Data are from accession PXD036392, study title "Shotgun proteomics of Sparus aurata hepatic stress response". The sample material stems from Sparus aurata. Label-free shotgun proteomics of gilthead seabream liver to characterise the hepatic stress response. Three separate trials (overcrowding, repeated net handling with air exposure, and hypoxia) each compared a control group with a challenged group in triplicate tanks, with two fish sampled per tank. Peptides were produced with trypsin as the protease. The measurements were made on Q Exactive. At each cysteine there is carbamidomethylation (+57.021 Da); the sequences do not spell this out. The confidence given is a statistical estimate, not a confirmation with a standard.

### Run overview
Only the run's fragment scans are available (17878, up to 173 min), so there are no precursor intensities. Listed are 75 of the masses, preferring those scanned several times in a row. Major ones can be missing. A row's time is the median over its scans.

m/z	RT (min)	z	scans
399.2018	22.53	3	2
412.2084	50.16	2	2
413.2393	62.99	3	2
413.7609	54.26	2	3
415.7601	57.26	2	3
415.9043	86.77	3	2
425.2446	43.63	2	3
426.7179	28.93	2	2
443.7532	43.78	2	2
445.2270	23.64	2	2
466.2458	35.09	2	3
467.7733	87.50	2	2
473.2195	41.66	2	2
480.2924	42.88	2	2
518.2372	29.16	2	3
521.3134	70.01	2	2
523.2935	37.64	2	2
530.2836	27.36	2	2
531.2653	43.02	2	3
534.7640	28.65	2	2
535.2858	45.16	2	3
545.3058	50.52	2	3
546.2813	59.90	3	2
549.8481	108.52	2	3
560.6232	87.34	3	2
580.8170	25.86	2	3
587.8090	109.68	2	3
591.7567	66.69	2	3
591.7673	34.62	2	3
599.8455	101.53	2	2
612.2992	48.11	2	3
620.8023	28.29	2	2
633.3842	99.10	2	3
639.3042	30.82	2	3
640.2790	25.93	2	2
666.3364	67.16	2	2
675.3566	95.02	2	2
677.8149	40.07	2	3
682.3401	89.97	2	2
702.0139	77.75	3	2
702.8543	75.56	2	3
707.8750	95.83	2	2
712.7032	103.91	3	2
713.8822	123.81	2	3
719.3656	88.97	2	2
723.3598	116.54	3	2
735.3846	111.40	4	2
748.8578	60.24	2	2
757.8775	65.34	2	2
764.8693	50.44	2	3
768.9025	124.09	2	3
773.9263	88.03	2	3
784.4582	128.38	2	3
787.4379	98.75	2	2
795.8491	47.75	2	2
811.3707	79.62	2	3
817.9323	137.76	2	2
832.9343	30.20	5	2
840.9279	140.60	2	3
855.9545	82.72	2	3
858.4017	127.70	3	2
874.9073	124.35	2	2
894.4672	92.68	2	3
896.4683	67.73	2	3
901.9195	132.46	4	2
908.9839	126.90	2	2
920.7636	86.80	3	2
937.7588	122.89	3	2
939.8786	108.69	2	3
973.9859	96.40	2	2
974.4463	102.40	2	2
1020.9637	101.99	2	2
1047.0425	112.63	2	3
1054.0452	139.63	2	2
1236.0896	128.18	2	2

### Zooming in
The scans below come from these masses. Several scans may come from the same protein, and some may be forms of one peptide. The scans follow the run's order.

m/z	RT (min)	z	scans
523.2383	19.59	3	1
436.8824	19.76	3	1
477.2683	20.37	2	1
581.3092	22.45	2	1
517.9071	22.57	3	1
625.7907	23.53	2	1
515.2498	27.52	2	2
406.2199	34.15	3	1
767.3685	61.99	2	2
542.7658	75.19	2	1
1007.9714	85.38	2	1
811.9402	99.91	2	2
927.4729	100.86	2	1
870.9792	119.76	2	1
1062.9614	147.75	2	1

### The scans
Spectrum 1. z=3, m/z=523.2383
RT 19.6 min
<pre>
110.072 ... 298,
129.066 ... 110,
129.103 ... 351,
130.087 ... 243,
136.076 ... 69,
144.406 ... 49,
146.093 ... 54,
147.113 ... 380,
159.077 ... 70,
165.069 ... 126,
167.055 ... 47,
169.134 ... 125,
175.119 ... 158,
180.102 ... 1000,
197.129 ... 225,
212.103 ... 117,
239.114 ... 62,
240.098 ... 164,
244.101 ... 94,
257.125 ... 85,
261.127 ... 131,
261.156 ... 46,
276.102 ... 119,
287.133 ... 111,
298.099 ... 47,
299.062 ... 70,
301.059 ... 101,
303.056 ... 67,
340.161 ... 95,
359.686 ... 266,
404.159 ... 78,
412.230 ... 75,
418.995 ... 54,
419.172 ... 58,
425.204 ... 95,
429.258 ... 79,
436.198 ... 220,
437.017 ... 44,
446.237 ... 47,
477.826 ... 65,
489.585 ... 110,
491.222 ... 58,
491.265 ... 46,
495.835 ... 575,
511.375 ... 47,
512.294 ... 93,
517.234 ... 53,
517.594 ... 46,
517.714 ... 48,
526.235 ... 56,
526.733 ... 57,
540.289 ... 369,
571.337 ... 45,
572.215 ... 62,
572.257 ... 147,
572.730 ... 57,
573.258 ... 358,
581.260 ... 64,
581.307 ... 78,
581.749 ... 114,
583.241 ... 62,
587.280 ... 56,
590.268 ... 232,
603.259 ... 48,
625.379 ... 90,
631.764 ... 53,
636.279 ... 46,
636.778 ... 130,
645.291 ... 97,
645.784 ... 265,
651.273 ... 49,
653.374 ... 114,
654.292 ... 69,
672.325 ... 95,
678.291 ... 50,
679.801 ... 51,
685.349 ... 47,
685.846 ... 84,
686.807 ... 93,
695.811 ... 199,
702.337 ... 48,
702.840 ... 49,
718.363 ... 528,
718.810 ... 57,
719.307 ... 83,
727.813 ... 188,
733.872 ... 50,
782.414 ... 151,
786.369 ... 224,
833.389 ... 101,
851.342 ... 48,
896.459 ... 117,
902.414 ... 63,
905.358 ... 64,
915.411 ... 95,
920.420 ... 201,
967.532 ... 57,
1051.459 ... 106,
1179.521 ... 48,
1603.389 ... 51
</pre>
Assigned peaks:
110.07,imm(H)
129.10,y1-H2O
130.09,y1-NH3
136.08,imm(Y)
147.11,y1
197.13,b2-CH4SO
261.13,b2
359.69,y5²⁺
404.16,internal-M[+15.9949]QQ
425.20,y3
517.23,precursor-H2O³⁺
526.24,y8²⁺
526.73,y8²⁺ isotope
572.26,b9²⁺
581.26,y9-H2O²⁺
581.31,y4
581.75,y9-NH3²⁺
590.27,y9²⁺
645.29,y10-H2O²⁺
645.78,y10-NH3²⁺
654.29,y10²⁺
695.81,y11-CH4SO²⁺
718.36,y5
718.81,y11-H2O²⁺
719.31,y11-H2O²⁺ isotope
727.81,y11²⁺
833.39,y6
902.41,y7-H2O
920.42,y7
1051.46,y8
1179.52,y9
Suggested sequence: IM[+15.9949]QQMSDHRYDK
Reliability: near certain
From: Dimethylarginine dimethylaminohydrolase 1 (DDAH1, A0A671Y2H0)

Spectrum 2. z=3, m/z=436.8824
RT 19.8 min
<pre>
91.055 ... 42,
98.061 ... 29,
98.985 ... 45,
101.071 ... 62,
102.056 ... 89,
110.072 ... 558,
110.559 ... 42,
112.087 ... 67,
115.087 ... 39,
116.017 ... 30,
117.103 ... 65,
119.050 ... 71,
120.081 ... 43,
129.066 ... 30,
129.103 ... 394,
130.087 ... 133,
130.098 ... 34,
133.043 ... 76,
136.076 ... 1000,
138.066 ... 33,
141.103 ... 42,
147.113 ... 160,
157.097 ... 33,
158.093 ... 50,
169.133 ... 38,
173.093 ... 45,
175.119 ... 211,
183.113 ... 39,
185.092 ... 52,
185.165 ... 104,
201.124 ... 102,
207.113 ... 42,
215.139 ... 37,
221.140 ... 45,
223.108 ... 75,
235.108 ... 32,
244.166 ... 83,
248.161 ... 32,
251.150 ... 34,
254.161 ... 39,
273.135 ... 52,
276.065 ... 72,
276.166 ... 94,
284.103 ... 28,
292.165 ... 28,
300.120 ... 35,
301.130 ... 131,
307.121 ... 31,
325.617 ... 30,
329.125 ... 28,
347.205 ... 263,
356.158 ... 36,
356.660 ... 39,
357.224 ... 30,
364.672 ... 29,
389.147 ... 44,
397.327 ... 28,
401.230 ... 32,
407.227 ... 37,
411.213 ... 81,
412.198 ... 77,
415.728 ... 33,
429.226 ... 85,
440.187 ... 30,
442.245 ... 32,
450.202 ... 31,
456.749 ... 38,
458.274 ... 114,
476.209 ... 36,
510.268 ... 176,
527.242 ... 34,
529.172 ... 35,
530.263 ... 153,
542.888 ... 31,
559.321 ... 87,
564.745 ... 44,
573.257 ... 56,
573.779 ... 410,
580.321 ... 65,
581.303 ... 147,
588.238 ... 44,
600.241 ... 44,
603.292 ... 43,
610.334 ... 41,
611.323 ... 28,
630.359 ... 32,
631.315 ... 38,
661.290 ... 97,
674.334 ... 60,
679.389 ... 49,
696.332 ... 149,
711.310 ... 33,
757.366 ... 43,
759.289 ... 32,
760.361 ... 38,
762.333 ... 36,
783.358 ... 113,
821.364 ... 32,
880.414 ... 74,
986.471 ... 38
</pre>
Assigned peaks:
110.07,imm(H)
112.09,imm(R-NH3)
136.08,imm(Y)
158.09,y1-NH3
175.12,y1
276.17,y2
292.17,b2
300.12,internal-PSD
347.21,y3
356.16,b6-NH3²⁺
364.67,b6²⁺
401.23,a3
411.21,b3-H2O
412.20,b3-NH3
429.23,b3
510.27,y4
581.30,y5
696.33,y6
711.31,b6-NH3
783.36,y7
880.41,y8
Suggested sequence: KYHPSDAYATR
Reliability: near certain
From: Anion exchange protein (SLC4A1, A0A671YQ03)

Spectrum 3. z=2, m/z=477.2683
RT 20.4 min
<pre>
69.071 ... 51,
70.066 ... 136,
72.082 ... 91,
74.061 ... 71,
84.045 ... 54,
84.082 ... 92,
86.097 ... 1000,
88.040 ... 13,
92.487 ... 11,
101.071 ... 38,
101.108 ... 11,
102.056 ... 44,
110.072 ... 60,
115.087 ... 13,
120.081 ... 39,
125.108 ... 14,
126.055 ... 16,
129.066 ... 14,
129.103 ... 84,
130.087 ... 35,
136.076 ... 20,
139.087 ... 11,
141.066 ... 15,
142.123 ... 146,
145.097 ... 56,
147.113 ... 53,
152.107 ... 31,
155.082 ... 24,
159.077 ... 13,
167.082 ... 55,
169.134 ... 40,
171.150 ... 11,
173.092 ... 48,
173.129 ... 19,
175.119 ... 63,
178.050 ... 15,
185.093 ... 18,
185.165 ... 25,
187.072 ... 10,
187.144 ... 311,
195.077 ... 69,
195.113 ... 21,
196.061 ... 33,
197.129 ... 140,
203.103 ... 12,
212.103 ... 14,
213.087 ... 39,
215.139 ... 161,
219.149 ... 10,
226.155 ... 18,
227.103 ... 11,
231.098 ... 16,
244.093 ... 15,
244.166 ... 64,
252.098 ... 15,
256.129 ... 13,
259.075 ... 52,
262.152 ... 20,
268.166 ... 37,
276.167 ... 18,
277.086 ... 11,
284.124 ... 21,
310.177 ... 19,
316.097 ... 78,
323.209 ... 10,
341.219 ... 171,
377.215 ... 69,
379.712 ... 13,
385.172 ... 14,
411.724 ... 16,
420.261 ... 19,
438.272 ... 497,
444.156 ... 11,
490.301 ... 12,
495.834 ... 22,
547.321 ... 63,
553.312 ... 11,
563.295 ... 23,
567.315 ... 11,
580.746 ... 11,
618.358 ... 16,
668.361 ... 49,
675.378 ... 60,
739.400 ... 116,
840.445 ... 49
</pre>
Assigned peaks:
70.07,imm(P)
74.06,imm(T)
84.05,imm(E-H2O)
84.08,imm(K-NH3)
86.10,imm(L/I)
101.11,imm(K)
102.06,imm(E)
129.10,y1-H2O
130.09,y1-NH3
145.10,internal-TA-CO
147.11,y1
155.08,internal-TA-H2O
173.09,internal-TA
187.14,a2
195.11,internal-PP
197.13,b2-H2O
203.10,internal-TE-CO
213.09,internal-TE-H2O
215.14,b2
226.16,y2-H2O
227.10,internal-EP
231.10,internal-TE
244.17,y2
268.17,b3-H2O
323.21,y3-H2O
341.22,y3
411.72,y8-H2O²⁺
420.26,y4-H2O
438.27,y4
567.32,y5
668.36,y6
739.40,y7
840.45,y8
Suggested sequence: ITATEPPPK
Reliability: near certain
From: UDP-glucose 6-dehydrogenase (UGDH, A0A671TG73)

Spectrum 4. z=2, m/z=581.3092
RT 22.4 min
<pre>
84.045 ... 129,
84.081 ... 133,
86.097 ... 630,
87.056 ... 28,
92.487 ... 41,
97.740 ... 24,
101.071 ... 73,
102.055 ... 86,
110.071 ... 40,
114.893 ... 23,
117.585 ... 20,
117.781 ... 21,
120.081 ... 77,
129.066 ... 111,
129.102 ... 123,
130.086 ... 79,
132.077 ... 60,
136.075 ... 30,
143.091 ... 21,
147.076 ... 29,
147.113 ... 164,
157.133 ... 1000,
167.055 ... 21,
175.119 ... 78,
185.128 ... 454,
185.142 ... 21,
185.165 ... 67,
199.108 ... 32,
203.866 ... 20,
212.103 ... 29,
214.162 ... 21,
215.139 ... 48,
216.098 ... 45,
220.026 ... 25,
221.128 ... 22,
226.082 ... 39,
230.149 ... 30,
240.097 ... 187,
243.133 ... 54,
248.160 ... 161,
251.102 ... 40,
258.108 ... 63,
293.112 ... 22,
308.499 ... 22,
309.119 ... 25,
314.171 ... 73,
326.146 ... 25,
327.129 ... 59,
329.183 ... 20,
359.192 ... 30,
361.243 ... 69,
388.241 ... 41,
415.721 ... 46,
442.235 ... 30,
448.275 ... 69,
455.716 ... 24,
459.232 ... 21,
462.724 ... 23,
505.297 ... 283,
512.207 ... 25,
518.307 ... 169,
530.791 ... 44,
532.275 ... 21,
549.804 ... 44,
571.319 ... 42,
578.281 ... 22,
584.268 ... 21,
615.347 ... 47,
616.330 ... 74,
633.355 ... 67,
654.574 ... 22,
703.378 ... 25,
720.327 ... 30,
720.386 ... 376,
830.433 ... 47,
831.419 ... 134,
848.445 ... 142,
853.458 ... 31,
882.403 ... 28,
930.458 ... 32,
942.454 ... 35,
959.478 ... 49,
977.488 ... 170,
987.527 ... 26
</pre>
Assigned peaks:
84.05,imm(E-H2O)
84.08,imm(K-NH3)
86.10,imm(L/I)
101.07,imm(Q)
102.06,imm(E)
129.10,y1-H2O
130.09,y1-NH3
147.11,y1
157.13,a2
185.13,b2
215.14,internal-LT
216.10,internal-QS
230.15,y2-H2O
240.10,internal-EQ-H2O
243.13,internal-LE
248.16,y2
258.11,internal-EQ
314.17,b3
359.19,internal-GSLT
361.24,y3
415.72,y8-H2O²⁺
448.28,y4
505.30,y5
615.35,y6-H2O
616.33,y6-NH3
633.36,y6
720.39,y7
830.43,y8-H2O
831.42,y8-NH3
848.45,y8
959.48,y9-H2O
977.49,y9
Suggested sequence: ALEQSQGSLTK
Reliability: near certain
From: Early endosome antigen 1 (EEA1, A0A671X967)

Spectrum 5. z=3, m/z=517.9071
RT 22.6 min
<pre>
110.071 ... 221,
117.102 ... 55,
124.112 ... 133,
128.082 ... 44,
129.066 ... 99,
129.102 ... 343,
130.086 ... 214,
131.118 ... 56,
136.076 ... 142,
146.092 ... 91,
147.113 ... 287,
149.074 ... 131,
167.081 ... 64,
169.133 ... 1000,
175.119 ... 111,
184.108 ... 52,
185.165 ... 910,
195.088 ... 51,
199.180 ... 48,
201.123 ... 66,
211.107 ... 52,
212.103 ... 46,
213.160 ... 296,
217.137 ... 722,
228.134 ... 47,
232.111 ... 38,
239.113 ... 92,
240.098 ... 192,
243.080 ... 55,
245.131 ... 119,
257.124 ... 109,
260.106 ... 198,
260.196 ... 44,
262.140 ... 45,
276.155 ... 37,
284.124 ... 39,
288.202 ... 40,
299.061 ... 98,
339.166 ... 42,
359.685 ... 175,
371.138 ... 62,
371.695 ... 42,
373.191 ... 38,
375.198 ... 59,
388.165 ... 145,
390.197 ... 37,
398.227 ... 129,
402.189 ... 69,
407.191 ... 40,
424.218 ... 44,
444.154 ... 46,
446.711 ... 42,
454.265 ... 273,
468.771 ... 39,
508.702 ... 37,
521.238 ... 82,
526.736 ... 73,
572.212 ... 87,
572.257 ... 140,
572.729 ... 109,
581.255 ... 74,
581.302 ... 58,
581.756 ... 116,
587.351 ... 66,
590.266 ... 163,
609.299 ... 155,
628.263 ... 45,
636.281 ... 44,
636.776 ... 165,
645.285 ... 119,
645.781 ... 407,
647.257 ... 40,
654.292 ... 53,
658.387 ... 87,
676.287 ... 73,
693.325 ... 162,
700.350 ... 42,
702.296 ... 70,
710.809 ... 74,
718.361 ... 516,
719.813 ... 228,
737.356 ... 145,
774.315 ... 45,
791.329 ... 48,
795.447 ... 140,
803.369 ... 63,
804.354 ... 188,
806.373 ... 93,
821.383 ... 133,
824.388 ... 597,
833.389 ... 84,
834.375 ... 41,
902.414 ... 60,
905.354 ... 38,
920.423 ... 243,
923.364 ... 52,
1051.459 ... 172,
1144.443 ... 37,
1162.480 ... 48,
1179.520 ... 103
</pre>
Against scan 1, this peptide measures about 15.99 Da lighter. The peaks in common include that scan's y5, y5²⁺, y6, y7, y8, y9, y9²⁺ and y10²⁺. Moved by the same mass, divided by the ion's charge: that scan's b2 to 245.13, y11²⁺ to 719.81.
Assigned peaks:
110.07,imm(H)
129.10,y1-H2O
130.09,y1-NH3
136.08,imm(Y)
147.11,y1
217.14,a2
245.13,b2
262.14,y2
359.69,y5²⁺
373.19,b3
388.17,internal-MQQ
407.19,y3-H2O
572.26,internal-DHRY
581.26,y9-H2O²⁺
581.30,y4
581.76,y9-NH3²⁺
590.27,y9²⁺
645.29,y10-H2O²⁺
654.29,y10²⁺
700.35,y5-H2O
702.30,b6-NH3
710.81,y11-H2O²⁺
718.36,y5
719.81,y11²⁺
833.39,y6
902.41,y7-H2O
920.42,y7
1051.46,y8
1179.52,y9
Suggested sequence: IMQQMSDHRYDK
Reliability: near certain
From: Dimethylarginine dimethylaminohydrolase 1 (DDAH1, A0A671Y2H0)
Probable second peptide in the scan: VLSGAGGANYK (2+), giving b2 213.16, y3 424.22, y6 609.30, y8 737.36, y9 824.39

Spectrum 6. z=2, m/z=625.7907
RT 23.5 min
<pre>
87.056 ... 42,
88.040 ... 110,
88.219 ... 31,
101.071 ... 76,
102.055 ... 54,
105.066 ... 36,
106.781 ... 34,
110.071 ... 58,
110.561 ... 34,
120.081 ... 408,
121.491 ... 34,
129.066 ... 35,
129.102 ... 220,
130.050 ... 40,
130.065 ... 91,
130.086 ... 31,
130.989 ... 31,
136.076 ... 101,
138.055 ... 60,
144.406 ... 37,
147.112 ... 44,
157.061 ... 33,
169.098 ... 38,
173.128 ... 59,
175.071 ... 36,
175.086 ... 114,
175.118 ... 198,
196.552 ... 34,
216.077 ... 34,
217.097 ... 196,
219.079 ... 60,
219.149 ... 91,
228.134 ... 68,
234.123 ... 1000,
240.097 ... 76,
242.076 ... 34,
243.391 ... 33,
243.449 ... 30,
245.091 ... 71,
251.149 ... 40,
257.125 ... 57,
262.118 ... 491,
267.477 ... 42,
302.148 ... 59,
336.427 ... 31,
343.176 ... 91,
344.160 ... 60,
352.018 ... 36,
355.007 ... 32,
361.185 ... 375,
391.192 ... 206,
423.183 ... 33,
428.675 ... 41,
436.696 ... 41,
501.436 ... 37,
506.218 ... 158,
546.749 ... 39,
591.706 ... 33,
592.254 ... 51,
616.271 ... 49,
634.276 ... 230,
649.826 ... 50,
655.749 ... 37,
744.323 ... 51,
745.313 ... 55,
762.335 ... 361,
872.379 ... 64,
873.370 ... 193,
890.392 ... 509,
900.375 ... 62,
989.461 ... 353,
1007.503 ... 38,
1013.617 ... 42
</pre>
Assigned peaks:
87.06,a1
88.04,imm(D)
101.07,imm(Q)
102.06,imm(E)
120.08,imm(F)
175.12,y1
228.13,internal-VQ
234.12,a2
245.09,b2-NH3
257.13,internal-QQ
262.12,b2
343.18,b3-H2O
344.16,b3-NH3
361.19,b3
391.19,y3
436.70,y7-H2O²⁺
506.22,y4
616.27,y5-H2O
634.28,y5
744.32,y6-H2O
745.31,y6-NH3
762.34,y6
872.38,y7-H2O
873.37,y7-NH3
890.39,y7
989.46,y8
Suggested sequence: NFVQQQDSER
Reliability: near certain
From: Indoleamine 2,3-dioxygenase 1 (ido1, A0A671VJC2)

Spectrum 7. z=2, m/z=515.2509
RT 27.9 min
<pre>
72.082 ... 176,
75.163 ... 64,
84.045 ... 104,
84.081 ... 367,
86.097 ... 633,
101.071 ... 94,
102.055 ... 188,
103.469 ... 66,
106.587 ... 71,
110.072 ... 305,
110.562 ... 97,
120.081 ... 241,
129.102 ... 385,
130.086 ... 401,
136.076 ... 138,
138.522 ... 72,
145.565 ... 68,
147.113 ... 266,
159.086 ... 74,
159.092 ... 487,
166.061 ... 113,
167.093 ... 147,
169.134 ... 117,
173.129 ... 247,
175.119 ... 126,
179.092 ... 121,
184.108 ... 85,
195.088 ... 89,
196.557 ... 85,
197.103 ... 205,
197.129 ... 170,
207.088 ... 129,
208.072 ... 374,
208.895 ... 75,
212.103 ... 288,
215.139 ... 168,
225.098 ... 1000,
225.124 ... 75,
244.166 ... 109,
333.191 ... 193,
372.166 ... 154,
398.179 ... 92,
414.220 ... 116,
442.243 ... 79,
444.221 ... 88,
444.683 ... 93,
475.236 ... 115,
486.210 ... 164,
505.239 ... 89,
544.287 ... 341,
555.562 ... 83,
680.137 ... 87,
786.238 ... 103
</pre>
Assigned peaks: none
Suggested sequence: unidentified

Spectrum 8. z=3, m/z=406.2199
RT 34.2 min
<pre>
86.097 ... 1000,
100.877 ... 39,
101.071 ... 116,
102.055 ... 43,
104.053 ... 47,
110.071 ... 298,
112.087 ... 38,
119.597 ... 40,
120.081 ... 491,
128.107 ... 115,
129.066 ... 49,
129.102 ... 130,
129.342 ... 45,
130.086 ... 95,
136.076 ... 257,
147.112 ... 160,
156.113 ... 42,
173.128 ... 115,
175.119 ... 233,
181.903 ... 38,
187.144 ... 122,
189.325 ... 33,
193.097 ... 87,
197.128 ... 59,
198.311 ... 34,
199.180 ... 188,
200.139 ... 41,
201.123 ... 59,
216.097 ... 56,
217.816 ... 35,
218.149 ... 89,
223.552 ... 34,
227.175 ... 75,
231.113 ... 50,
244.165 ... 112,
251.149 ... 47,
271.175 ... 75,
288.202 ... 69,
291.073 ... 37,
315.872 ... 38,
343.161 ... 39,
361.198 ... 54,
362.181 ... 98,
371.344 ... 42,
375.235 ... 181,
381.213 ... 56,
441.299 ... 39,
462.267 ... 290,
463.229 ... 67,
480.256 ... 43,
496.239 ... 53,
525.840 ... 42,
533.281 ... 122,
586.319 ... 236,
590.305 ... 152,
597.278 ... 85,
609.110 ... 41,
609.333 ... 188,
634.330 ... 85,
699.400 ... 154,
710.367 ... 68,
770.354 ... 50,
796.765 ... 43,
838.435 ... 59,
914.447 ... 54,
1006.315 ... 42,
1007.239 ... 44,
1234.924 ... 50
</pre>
Assigned peaks:
86.10,imm(L/I)
101.07,a1
110.07,imm(H)
112.09,imm(R-NH3)
120.08,imm(F)
173.13,internal-SL-CO
175.12,y1
201.12,internal-SL
251.15,internal-IH
271.18,y2-NH3
288.20,y2
361.20,b3-H2O
362.18,b3-NH3
375.24,y3
462.27,y4
463.23,b4-NH3
480.26,b4
590.31,b5-H2O
609.33,y5
838.44,y7
Suggested sequence: QIHTQFSSLR
Reliability: near certain
From: 4-hydroxyphenylpyruvate dioxygenase (hpda, A0A671TRB6)

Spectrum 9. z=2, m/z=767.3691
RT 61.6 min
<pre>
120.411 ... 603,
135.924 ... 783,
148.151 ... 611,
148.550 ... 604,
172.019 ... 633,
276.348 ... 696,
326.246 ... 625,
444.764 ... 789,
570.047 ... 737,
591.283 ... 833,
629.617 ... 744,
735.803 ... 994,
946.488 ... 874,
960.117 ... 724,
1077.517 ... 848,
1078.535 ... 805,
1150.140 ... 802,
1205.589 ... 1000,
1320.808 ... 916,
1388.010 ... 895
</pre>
Assigned peaks:
591.28,y5
946.49,y8
1077.52,y9
1205.59,y10
Suggested sequence: AGAEQMELLNTNSR
Reliability: very likely
From: a variant or close relative of 5-phosphohydroxy-L-lysine phospho-lyase (PHYKPL, A0A671VI78)

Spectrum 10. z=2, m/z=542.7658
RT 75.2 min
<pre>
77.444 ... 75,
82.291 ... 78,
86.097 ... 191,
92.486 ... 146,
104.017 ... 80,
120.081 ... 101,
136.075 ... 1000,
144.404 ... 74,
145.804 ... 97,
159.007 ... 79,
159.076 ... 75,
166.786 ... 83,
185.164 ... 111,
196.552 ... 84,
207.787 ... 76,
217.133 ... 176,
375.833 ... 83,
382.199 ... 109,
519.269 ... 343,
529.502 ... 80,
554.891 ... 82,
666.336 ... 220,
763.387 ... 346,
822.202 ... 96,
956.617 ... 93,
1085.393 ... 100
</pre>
Assigned peaks:
120.08,imm(F)
136.08,imm(Y)
159.08,b2
382.20,y7²⁺
519.27,y5
666.34,y6
763.39,y7
Suggested sequence: TGYPFGGMVR
Reliability: very likely
From: Anion exchange protein (SLC4A1, A0A671YQ03)

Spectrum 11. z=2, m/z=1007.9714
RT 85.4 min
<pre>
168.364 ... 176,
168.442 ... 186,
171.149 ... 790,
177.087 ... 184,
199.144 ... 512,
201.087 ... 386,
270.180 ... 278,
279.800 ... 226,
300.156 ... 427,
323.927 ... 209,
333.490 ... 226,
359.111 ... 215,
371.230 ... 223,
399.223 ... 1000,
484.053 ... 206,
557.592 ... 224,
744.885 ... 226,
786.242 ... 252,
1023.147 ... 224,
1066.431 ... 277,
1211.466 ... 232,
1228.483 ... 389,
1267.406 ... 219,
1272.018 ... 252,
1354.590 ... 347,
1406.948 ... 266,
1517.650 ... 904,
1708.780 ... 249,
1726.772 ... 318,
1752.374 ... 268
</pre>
Assigned peaks:
171.15,a2
177.09,y2
199.14,b2
201.09,internal-AE
270.18,b3
300.16,internal-VAE
371.23,a4
399.22,b4
1354.59,y12
1517.65,y13
Suggested sequence: VVAEVYDQDRFNSSDLSA
Reliability: very likely
From: Poly-U binding splicing factor b (PUF60, A0A671XYB3)

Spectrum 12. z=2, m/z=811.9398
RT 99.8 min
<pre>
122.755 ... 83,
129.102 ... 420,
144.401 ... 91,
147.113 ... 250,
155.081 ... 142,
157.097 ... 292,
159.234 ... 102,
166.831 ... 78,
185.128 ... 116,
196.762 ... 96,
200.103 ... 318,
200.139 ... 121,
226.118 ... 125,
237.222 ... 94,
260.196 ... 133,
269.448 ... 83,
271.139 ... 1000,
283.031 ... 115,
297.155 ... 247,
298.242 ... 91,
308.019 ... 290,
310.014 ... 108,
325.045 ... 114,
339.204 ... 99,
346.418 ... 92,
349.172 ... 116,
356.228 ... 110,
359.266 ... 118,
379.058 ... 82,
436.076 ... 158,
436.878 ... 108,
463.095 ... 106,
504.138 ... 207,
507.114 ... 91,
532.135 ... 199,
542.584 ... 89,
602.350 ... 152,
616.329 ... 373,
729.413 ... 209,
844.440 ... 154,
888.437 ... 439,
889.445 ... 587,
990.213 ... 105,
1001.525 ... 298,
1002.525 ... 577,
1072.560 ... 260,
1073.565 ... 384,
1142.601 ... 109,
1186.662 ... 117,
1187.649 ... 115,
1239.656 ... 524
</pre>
Assigned peaks:
129.10,a2
147.11,y1
157.10,b2
200.10,internal-GAA
226.12,internal-PGA
271.14,b3
297.16,internal-PGAA
339.20,internal-LPGA
349.17,y3
616.33,y6
729.41,y7
844.44,y8
1142.60,y12
1239.66,y13
Suggested sequence: GVNLPGAAVDLPAVSDK
Reliability: near certain
From: Pyruvate kinase (PKM, A0A671VT28)

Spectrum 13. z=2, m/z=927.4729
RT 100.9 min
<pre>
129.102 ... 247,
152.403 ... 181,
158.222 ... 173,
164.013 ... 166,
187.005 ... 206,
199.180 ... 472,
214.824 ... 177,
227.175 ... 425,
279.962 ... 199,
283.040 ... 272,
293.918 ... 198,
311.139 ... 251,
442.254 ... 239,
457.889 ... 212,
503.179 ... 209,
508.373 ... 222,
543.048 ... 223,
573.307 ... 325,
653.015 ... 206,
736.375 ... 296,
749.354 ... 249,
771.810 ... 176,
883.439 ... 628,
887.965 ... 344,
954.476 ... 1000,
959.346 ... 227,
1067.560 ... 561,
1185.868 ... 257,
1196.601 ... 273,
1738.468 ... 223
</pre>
Assigned peaks:
199.18,a2
227.18,b2
311.14,internal-FY
573.31,y5
736.38,y6
883.44,y7
954.48,y8
1067.56,y9
1196.60,y10
Suggested sequence: LITNSEEIAFYNGNLR
Reliability: very likely
From: ATP-binding cassette sub-family D member 3 (ABCD3, A0A671Y0Z1)

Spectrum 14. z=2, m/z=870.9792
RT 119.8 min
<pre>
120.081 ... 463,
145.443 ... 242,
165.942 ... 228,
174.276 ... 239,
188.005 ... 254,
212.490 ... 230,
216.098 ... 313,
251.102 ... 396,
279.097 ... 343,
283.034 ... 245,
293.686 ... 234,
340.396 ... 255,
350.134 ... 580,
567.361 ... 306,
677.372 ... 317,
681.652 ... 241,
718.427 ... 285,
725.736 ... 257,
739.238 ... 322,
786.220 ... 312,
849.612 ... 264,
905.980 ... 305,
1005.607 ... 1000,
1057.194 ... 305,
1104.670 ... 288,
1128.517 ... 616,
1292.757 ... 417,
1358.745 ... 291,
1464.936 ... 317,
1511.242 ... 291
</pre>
Assigned peaks:
251.10,a2
279.10,b2
350.13,b3
567.36,y5
1005.61,y9
1104.67,y10
1292.76,y12
Suggested sequence: DYAVSTVPVLEGLHLK
Reliability: very likely
From: Dimethylarginine dimethylaminohydrolase 1 (DDAH1, A0A671Y2H0)

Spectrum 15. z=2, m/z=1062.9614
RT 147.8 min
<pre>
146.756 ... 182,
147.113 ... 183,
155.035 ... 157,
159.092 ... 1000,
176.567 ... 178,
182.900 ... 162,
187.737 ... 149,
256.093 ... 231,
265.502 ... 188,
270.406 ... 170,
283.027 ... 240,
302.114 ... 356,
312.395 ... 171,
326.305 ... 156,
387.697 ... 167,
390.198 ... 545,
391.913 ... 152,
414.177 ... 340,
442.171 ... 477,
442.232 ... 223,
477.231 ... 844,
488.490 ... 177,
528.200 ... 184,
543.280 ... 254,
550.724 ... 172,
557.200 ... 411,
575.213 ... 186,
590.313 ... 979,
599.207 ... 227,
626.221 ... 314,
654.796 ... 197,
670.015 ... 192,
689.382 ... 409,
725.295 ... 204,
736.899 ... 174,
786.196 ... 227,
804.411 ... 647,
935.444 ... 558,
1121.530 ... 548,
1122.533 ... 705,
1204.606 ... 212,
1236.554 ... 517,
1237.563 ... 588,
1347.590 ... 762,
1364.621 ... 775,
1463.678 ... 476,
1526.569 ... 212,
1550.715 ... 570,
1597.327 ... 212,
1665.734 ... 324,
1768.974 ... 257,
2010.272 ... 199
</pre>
Assigned peaks:
147.11,y1
159.09,imm(W)
256.09,b3-H2O
302.11,internal-WD
390.20,y4
442.17,b4-H2O
477.23,y5
557.20,b5-H2O
575.21,b5
590.31,y6
689.38,y7
804.41,y8
935.44,y9
1121.53,y10
1122.53,y10 isotope
1236.55,y11
1237.56,y11 isotope
1347.59,y12-NH3
1364.62,y12
1463.68,y13
1550.72,y14
1665.73,y15
Suggested sequence: EGSWDSVQDWMDVLSGGEK
Reliability: near certain
From: ATP-binding cassette sub-family D member 3 (ABCD3, A0A671Y0Z1)

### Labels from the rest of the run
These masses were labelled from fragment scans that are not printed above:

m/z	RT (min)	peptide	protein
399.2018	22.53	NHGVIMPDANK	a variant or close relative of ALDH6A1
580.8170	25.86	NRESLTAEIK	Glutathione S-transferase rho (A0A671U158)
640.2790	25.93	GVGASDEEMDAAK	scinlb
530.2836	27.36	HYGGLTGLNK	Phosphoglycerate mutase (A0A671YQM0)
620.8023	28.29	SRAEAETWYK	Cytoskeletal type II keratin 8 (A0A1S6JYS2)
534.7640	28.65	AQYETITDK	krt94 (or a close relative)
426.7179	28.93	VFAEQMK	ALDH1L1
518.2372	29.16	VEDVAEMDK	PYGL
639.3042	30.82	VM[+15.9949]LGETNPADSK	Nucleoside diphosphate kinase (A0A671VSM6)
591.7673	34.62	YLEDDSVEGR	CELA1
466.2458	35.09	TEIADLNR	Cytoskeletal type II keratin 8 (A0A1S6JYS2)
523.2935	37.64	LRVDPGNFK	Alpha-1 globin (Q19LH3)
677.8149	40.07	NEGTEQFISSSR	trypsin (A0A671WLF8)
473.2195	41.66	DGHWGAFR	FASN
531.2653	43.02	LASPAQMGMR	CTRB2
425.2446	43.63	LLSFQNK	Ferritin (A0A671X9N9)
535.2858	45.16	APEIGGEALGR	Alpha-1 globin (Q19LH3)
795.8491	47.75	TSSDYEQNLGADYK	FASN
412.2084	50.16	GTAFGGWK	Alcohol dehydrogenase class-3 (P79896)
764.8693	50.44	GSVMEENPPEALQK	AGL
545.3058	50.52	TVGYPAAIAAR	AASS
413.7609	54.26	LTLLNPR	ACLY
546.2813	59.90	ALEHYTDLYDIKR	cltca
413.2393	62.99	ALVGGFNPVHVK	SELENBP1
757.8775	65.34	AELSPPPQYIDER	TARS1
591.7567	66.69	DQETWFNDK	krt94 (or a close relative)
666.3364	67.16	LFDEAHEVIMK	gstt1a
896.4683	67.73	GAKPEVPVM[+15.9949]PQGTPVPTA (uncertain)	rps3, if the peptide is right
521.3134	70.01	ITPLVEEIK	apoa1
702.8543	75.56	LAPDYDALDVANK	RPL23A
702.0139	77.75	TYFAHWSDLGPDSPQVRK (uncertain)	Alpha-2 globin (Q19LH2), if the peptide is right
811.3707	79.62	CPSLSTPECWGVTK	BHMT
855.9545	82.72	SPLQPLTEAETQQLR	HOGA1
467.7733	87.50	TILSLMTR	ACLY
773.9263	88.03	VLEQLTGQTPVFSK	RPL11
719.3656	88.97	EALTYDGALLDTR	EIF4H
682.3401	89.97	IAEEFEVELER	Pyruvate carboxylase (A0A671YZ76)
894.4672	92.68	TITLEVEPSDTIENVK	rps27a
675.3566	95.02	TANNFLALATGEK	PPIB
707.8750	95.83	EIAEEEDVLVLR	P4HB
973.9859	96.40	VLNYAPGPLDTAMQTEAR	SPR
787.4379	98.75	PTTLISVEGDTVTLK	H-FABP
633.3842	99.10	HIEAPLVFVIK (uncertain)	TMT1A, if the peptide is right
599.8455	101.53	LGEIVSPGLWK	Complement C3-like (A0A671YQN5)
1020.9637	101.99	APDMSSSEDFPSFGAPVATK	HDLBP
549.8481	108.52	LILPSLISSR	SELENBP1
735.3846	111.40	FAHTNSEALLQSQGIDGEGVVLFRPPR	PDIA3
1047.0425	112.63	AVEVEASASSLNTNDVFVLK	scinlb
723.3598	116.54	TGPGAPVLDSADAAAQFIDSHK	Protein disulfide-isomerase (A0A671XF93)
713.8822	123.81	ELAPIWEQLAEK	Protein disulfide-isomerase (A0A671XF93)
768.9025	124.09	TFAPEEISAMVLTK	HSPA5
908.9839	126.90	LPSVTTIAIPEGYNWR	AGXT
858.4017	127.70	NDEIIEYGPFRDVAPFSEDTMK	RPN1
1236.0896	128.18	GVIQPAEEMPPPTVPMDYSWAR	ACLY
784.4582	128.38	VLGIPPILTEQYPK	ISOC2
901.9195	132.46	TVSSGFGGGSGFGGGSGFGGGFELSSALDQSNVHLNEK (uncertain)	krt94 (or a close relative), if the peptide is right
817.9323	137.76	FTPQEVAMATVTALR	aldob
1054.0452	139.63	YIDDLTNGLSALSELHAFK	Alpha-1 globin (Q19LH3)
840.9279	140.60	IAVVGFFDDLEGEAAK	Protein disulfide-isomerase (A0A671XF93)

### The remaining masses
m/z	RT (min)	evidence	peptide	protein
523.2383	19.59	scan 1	IM[+15.9949]QQMSDHRYDK	DDAH1
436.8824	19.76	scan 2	KYHPSDAYATR	SLC4A1
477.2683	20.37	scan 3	ITATEPPPK	UGDH
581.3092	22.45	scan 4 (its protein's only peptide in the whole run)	ALEQSQGSLTK	EEA1 (rests on one peptide)
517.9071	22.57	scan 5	IMQQMSDHRYDK	DDAH1
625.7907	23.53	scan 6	NFVQQQDSER	ido1
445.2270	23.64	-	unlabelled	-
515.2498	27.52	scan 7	unlabelled	-
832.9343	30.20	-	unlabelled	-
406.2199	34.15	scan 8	QIHTQFSSLR	hpda
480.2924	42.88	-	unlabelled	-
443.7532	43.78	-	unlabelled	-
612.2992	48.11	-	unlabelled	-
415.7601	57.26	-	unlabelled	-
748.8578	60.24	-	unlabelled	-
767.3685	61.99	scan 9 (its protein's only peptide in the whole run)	AGAEQMELLNTNSR	a variant or close relative of PHYKPL (rests on one peptide)
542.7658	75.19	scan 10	TGYPFGGMVR	SLC4A1
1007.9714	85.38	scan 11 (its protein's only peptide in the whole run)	VVAEVYDQDRFNSSDLSA	PUF60 (rests on one peptide)
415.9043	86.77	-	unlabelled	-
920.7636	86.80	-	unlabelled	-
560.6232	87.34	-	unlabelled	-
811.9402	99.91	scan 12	GVNLPGAAVDLPAVSDK	PKM
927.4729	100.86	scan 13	LITNSEEIAFYNGNLR	ABCD3
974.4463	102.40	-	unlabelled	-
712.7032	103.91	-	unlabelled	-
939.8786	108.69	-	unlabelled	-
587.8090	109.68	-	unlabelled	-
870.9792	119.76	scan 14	DYAVSTVPVLEGLHLK	DDAH1
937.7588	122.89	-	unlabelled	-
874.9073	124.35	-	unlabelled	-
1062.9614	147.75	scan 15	EGSWDSVQDWMDVLSGGEK	ABCD3

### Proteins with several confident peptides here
- Scans 1, 5 and 14: 2 peptides of Dimethylarginine dimethylaminohydrolase 1 (DDAH1, A0A671Y2H0). These scans cover residues 157-172 and 197-208 of its 282 residues.
- Scans 2 and 10: 2 peptides of Anion exchange protein (SLC4A1, A0A671YQ03). These scans cover residues 360-369 and 822-832 of its 915 residues.
- Scans 13 and 15: 2 peptides of ATP-binding cassette sub-family D member 3 (ABCD3, A0A671Y0Z1). These scans cover residues 273-288 and 559-577 of its 660 residues.